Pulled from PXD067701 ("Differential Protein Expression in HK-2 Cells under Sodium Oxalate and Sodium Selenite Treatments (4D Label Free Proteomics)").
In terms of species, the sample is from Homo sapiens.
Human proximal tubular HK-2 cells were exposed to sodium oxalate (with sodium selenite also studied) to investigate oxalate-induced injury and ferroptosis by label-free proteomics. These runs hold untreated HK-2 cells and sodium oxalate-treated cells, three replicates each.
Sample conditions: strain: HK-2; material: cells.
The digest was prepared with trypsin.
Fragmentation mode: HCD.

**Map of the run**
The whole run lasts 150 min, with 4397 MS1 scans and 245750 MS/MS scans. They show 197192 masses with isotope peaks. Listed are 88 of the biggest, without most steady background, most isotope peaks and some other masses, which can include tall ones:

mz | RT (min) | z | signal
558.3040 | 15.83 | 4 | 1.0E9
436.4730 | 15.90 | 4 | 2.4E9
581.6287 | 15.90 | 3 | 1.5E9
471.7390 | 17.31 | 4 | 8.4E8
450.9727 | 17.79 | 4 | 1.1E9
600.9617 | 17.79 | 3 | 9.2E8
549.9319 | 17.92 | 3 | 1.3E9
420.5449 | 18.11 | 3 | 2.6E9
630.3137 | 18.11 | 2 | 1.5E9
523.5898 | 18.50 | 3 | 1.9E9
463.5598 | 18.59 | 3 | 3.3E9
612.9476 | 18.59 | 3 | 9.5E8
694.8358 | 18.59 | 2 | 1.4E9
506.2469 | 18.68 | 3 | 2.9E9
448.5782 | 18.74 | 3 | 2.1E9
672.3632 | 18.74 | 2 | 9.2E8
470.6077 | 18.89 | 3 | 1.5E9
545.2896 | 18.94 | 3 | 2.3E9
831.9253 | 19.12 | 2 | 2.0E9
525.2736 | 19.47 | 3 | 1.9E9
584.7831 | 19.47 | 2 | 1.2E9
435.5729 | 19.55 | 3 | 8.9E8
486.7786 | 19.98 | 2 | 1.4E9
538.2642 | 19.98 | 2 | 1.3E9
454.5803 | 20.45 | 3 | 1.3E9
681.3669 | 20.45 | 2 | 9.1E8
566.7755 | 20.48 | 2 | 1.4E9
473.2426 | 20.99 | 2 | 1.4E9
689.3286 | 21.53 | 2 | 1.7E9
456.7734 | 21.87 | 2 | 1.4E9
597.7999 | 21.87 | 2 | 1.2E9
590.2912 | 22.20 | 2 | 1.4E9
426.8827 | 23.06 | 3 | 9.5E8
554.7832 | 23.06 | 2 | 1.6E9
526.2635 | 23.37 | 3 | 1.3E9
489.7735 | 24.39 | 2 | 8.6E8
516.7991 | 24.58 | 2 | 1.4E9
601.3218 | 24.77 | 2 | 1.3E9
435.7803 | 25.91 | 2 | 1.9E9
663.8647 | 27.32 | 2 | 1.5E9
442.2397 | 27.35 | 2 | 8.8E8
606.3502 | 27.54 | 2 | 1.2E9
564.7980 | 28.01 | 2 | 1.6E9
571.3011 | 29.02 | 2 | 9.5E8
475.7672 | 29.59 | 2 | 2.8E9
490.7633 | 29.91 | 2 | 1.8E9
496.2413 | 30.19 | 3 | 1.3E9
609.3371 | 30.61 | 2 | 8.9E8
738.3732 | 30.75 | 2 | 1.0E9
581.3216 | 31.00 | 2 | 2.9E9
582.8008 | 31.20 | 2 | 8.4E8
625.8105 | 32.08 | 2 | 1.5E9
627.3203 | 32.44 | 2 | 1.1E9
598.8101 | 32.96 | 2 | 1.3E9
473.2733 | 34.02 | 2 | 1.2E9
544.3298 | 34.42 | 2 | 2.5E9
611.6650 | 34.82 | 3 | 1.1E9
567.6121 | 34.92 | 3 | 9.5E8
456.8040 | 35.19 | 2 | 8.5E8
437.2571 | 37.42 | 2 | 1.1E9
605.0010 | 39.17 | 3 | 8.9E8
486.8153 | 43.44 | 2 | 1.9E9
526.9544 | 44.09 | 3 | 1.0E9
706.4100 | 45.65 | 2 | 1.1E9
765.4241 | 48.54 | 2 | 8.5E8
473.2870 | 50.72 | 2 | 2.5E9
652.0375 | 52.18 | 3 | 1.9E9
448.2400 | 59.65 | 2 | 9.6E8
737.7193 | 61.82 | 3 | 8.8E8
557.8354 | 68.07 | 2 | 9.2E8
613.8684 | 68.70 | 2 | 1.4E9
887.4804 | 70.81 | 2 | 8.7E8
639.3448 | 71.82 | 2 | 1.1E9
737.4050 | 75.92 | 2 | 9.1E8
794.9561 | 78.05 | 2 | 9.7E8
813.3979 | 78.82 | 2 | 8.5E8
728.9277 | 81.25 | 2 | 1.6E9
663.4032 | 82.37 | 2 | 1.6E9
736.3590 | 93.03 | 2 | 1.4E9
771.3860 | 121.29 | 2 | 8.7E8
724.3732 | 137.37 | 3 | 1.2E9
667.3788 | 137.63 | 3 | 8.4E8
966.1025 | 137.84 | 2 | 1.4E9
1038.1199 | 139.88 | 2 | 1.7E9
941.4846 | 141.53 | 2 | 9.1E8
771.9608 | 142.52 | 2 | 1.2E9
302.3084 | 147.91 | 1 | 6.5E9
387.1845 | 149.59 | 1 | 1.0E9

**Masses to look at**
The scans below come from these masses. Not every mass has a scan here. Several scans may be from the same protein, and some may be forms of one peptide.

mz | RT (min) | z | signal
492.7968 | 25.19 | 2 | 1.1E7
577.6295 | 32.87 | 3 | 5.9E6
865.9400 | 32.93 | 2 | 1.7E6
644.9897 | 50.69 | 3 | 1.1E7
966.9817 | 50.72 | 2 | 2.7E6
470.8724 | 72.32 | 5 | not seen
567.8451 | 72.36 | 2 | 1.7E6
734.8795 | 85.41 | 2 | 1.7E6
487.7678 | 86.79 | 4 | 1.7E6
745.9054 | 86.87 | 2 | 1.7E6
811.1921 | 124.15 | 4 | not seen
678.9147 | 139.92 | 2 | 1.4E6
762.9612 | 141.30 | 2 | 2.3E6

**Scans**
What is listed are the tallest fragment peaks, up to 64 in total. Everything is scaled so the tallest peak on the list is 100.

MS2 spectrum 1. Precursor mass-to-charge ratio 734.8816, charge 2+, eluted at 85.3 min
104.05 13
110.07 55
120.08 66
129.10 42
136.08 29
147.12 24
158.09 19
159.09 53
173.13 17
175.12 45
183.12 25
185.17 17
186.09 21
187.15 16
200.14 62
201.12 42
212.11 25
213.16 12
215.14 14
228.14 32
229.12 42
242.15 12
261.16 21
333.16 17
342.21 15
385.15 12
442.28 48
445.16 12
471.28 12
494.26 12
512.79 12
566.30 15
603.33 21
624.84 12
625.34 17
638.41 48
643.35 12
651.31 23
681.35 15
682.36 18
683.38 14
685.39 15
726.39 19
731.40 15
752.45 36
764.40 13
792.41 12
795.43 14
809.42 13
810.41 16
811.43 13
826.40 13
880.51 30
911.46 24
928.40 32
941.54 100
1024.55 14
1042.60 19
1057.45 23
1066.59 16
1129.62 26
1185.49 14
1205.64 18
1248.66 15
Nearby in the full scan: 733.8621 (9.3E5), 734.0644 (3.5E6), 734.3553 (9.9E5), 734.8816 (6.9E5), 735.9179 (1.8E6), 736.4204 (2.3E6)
Marked peaks:
158.09 → y(1)-NH3
159.09 → imm W
175.12 → y(1)
385.15 → b(3)-H2O
442.28 → y(4)
638.41 → y(6)
752.45 → y(7)
880.51 → y(8)
928.40 → b(7)
1066.59 → y(9)
First choice: ESWWQNPVPGLR (99%)
Source protein: 2'-5'-oligoadenylate synthase 3 (OAS3, Q9Y6K5)

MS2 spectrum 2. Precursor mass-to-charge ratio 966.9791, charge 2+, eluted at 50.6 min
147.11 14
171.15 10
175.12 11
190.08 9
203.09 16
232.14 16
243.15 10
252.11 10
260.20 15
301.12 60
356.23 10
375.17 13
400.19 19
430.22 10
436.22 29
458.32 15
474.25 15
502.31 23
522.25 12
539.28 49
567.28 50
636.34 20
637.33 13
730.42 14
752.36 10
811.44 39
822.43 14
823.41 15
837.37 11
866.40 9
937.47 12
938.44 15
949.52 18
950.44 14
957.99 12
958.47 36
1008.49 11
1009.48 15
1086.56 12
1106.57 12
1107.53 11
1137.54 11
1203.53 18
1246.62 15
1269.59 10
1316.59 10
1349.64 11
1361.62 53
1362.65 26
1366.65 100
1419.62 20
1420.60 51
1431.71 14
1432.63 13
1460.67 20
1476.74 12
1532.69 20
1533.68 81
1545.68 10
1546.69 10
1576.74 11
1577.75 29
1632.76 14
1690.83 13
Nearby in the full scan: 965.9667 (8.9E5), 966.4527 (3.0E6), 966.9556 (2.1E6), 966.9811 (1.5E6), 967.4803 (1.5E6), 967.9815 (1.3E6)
Marked peaks:
147.11 → y(1)
203.09 → b(2)
260.20 → y(2)
430.22 → b(4)
502.31 → y(4)
539.28 → a(5)
567.28 → b(5)
730.42 → y(6)
752.36 → y(12)²⁺
837.37 → b(14)²⁺
957.99 → precursor-H2O²⁺
958.47 → precursor-NH3²⁺
1106.57 → y(9)
1203.53 → b(10)
1269.59 → y(10)
1316.59 → b(11)
1349.64 → y(11)-NH3
1366.65 → y(11)
1545.68 → b(13)
1546.69 → b(13) isotope
First choice: MALNHPYFNDLDNQIK (99%)
Source protein: Cyclin-dependent kinase 1 (CDK1, P06493)

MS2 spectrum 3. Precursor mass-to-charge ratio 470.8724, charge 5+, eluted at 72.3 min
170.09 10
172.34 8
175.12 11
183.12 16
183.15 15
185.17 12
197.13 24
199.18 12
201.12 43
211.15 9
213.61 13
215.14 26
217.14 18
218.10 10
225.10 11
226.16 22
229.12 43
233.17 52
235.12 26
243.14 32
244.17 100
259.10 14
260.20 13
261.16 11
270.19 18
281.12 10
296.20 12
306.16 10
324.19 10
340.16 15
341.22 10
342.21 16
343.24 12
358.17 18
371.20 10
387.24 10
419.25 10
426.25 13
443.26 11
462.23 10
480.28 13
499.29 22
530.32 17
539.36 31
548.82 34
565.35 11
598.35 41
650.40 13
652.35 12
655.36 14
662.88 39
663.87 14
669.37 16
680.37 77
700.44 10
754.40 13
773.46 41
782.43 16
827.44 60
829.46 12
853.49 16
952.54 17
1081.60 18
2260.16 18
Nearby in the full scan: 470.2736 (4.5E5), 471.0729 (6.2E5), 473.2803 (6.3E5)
Marked peaks:
201.12 → a(2)
229.12 → b(2)
244.17 → y(2)
270.19 → y(5)²⁺
343.24 → y(3)
387.24 → y(7)²⁺
499.29 → y(9)²⁺
530.32 → int(PHPVV)
539.36 → y(5)
548.82 → y(10)²⁺
598.35 → y(11)²⁺
650.40 → b(6)-H2O
662.88 → y(12)²⁺
773.46 → y(7)
782.43 → b(7)
First choice: LDKPLTNMLEVVSHPHPVVPK (90%)
Source protein: A-kinase anchor protein 13 (AKAP13, Q12802)

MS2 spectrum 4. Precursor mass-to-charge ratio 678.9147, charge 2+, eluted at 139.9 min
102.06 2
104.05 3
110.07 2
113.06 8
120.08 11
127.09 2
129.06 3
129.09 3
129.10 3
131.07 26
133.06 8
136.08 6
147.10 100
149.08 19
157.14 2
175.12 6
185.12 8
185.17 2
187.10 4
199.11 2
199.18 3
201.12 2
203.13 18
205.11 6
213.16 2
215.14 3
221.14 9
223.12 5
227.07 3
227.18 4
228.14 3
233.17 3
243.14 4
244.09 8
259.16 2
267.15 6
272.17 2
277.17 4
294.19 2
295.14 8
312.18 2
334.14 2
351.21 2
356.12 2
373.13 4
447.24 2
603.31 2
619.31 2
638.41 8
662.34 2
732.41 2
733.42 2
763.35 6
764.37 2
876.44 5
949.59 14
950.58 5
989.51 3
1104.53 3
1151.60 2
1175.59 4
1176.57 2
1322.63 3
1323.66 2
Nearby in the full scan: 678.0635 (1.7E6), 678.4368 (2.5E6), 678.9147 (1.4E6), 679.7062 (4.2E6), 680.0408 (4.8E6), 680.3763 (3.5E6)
Marked peaks:
120.08 → imm F
175.12 → y(1)
267.15 → a(2)
272.17 → y(2)
295.14 → b(2)
638.41 → y(6)
949.59 → y(9)
First choice: FFIPTIPGLVPR (40%)
Source protein: WD repeat-containing protein 36 (WDR36, Q8NI36), if the peptide is right

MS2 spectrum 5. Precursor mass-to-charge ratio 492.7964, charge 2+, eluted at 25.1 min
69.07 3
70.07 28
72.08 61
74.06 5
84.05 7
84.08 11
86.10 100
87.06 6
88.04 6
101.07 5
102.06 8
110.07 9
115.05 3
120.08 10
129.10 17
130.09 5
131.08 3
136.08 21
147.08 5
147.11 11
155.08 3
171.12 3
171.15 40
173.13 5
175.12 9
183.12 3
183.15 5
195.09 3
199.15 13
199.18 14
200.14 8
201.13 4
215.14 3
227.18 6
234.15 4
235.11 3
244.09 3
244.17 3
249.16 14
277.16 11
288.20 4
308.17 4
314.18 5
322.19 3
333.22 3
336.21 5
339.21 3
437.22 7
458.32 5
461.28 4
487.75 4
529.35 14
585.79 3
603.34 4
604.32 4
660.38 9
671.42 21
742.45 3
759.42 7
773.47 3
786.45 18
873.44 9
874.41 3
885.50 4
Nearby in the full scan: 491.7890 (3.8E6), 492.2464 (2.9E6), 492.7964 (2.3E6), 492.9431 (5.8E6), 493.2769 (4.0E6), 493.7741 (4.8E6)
Marked peaks:
70.07 → imm P
72.08 → imm V
84.05 → imm Q-NH3
84.08 → imm K-NH3
86.10 → imm L/I
88.04 → imm D
101.07 → imm Q
129.10 → y(1)-H2O
130.09 → y(1)-NH3
147.11 → y(1)
171.15 → a(2)
199.15 → b(2)
314.18 → b(3)
333.22 → y(3)
336.21 → y(6)²⁺
339.21 → int(PIQ)
461.28 → y(4)
671.42 → y(6)
786.45 → y(7)
885.50 → y(8)
First choice: VVDPIQSVK (99%)
Source protein: 26S proteasome non-ATPase regulatory subunit 14 (PSMD14, O00487)

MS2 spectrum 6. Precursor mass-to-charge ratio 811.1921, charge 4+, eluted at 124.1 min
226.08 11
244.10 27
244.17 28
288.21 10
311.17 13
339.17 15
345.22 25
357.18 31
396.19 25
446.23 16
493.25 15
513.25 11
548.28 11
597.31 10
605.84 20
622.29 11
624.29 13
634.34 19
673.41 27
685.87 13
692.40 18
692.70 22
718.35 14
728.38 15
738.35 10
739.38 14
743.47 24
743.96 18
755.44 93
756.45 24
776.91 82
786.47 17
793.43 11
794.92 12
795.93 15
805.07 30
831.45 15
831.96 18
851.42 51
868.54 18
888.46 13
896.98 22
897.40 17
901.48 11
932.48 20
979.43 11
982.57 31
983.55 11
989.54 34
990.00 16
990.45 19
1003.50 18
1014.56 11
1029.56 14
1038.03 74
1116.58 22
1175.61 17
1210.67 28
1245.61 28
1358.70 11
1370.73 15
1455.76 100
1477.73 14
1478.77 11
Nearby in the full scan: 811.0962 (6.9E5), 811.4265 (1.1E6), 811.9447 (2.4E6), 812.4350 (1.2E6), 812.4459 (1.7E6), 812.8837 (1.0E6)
Marked peaks:
345.22 → y(3)
685.87 → y(13)²⁺
738.35 → b(7)
786.47 → y(7)
794.92 → b(17)²⁺
901.48 → y(8)
1014.56 → y(9)
1370.73 → y(13)
First choice: KPPSC[Carbamidomethyl]PAPGPTGAASIVPSVPGMALDLSQIPTK (60%)
Source protein: 2'-5'-oligoadenylate synthase 3 (OAS3, Q9Y6K5), if the peptide is right

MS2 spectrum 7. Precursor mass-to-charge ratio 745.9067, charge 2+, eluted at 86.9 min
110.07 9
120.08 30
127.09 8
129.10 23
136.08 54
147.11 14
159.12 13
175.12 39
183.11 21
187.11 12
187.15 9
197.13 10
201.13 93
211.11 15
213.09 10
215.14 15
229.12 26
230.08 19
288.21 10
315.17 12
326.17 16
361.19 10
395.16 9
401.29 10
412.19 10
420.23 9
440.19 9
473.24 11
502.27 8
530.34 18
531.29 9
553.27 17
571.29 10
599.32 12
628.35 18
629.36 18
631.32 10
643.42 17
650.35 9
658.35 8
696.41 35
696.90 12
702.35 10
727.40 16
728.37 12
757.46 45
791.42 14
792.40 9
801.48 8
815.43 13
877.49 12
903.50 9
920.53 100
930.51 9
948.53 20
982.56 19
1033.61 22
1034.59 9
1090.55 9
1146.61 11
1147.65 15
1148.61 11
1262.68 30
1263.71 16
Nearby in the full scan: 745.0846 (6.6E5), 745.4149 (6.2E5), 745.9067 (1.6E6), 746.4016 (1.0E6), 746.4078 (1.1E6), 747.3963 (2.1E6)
Marked peaks:
136.08 → imm Y
175.12 → y(1)
201.13 → a(2)
211.11 → b(2)-H2O
229.12 → b(2)
288.21 → y(2)
401.29 → y(3)
440.19 → b(4)-H2O
530.34 → y(4)
553.27 → b(5)-H2O
571.29 → b(5)
643.42 → y(5)
757.46 → y(6)
903.50 → y(7)-NH3
920.53 → y(7)
1033.61 → y(8)
1147.65 → y(9)
1262.68 → y(10)
First choice: EVDNLYNIEILR (99%)
Source protein: Borealin (CDCA8, Q53HL2)

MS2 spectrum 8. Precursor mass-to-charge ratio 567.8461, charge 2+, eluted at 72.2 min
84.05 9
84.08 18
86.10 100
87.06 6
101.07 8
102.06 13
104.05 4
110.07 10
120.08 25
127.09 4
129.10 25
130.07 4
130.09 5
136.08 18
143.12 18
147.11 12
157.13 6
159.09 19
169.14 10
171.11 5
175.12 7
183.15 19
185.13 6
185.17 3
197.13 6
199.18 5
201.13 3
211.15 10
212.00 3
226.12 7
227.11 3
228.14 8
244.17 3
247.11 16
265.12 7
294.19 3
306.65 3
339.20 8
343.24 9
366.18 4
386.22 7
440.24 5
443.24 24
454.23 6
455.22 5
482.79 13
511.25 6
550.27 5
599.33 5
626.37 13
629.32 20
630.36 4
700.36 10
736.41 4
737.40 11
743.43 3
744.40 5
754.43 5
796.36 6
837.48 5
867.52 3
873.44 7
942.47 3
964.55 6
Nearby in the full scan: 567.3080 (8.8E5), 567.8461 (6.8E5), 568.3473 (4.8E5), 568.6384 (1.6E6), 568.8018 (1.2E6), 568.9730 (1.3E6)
Marked peaks:
84.05 → imm Q-NH3
84.08 → imm K-NH3
86.10 → imm L/I
101.07 → imm Q
129.10 → y(1)-H2O
130.09 → y(1)-NH3
143.12 → a(2)
147.11 → y(1)
159.09 → imm W
171.11 → b(2)
339.20 → int(PIQ)
343.24 → y(3)
482.79 → y(8)²⁺
626.37 → y(5)
737.40 → y(6)-NH3
754.43 → y(6)
867.52 → y(7)
964.55 → y(8)
First choice: GIPIQPWPVK (99%)
Source protein: 2'-5'-oligoadenylate synthase 3 (OAS3, Q9Y6K5)

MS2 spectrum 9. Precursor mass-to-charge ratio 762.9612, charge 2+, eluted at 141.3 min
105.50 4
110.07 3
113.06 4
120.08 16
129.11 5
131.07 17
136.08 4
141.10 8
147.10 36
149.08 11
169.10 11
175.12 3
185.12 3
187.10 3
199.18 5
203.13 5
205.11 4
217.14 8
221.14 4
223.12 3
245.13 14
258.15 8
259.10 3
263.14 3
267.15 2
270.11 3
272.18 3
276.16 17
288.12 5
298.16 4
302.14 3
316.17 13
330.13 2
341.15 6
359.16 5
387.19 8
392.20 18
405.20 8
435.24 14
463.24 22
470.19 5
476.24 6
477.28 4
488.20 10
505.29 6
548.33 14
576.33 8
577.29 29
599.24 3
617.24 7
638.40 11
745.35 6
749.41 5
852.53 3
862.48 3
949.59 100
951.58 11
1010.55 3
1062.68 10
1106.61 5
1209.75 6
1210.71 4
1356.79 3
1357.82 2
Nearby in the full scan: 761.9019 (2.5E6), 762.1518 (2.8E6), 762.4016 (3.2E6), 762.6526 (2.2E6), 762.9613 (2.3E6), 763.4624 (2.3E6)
Marked peaks:
120.08 → imm F
141.10 → a(2)
169.10 → b(2)
175.12 → y(1)
272.18 → y(2)
298.16 → b(3)-H2O
316.17 → b(3)
392.20 → int(PFF)
435.24 → a(4)
463.24 → b(4)
548.33 → a(5)
576.33 → b(5)
638.40 → y(6)
949.59 → y(9)
1062.68 → y(10)
1209.75 → y(11)
First choice: APFFIPTIPGLVPR (99%)
Source protein: WD repeat-containing protein 36 (WDR36, Q8NI36)

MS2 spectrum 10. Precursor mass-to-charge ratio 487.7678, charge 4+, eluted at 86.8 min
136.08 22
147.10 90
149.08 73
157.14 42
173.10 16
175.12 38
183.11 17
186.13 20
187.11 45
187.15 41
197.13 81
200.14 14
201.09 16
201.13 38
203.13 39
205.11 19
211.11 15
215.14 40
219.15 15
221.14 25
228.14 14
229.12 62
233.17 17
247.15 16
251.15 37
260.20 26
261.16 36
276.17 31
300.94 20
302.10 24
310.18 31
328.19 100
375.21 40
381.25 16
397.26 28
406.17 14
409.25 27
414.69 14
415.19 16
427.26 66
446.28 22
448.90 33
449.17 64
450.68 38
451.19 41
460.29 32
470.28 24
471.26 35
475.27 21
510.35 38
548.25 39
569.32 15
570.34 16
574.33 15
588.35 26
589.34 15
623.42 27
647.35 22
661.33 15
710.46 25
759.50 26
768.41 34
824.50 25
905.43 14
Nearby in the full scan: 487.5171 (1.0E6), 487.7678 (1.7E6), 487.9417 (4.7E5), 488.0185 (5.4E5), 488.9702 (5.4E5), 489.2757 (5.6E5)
Marked peaks: no assignments
First choice: no confident match

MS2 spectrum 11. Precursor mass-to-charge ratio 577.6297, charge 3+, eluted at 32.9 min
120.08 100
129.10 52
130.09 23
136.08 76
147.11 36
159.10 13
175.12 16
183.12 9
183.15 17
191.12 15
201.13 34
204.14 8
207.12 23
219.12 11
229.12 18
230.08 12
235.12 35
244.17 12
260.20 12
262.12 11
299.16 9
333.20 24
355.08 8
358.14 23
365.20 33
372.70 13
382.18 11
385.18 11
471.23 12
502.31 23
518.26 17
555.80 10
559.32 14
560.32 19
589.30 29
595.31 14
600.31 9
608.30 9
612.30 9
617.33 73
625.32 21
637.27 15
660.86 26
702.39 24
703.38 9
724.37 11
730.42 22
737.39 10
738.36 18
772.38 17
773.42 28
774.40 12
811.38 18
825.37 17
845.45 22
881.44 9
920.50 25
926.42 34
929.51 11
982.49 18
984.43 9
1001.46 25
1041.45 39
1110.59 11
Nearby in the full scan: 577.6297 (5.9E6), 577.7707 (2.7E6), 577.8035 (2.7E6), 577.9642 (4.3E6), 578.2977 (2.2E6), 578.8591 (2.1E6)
Relative to scan 2, the neutral mass is about 202.08 Da lighter. Shared peaks include scan 2's y(1), y(2), y(4) and y(6). Moved by the same mass: scan 2's b(5) to 365.20 (b(3) here), b(10) to 1001.46 (b(8) here).
Marked peaks:
120.08 → imm F
129.10 → y(1)-H2O
130.09 → y(1)-NH3
136.08 → imm Y
147.11 → y(1)
260.20 → y(2)
358.14 → int(DNQ)
365.20 → b(3)
471.23 → int(LDNQ)
502.31 → y(4)
600.31 → y(5)-NH3
608.30 → b(5)-NH3
617.33 → y(5)
625.32 → b(5)
637.27 → int(PYFND)
730.42 → y(6)
772.38 → b(6)
845.45 → y(7)
984.43 → b(8)-NH3
1001.46 → b(8)
First choice: LNHPYFNDLDNQIK (99%)
Source protein: Cyclin-dependent kinase 1 (CDK1, P06493)

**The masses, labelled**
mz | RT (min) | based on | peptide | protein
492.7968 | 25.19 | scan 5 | VVDPIQSVK | PSMD14
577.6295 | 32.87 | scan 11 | LNHPYFNDLDNQIK | CDK1
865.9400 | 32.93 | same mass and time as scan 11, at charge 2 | LNHPYFNDLDNQIK | CDK1
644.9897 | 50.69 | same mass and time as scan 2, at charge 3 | MALNHPYFNDLDNQIK | CDK1
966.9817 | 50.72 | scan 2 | MALNHPYFNDLDNQIK | CDK1
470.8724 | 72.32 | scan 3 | LDKPLTNMLEVVSHPHPVVPK | AKAP13
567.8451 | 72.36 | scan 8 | GIPIQPWPVK | OAS3
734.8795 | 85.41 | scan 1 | ESWWQNPVPGLR | OAS3
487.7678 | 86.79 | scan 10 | unassigned | -
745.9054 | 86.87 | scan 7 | EVDNLYNIEILR | CDCA8
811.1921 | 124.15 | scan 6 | KPPSC[Carbamidomethyl]PAPGPTGAASIVPSVPGMALDLSQIPTK (uncertain) | OAS3, if the peptide is right
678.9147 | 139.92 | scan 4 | FFIPTIPGLVPR (only a guess) | WDR36, if the peptide is right
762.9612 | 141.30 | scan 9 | APFFIPTIPGLVPR | WDR36

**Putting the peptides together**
- Scans 1 and 8: 2 peptides of 2'-5'-oligoadenylate synthase 3 (OAS3, Q9Y6K5). These scans cover residues 106-117 and 1075-1084 of its 1087 residues. Scan 6 may belong here too.
- Scans 2 and 11: 2 peptides of Cyclin-dependent kinase 1 (CDK1, P06493). These scans cover residues 280-295 of its 297 residues.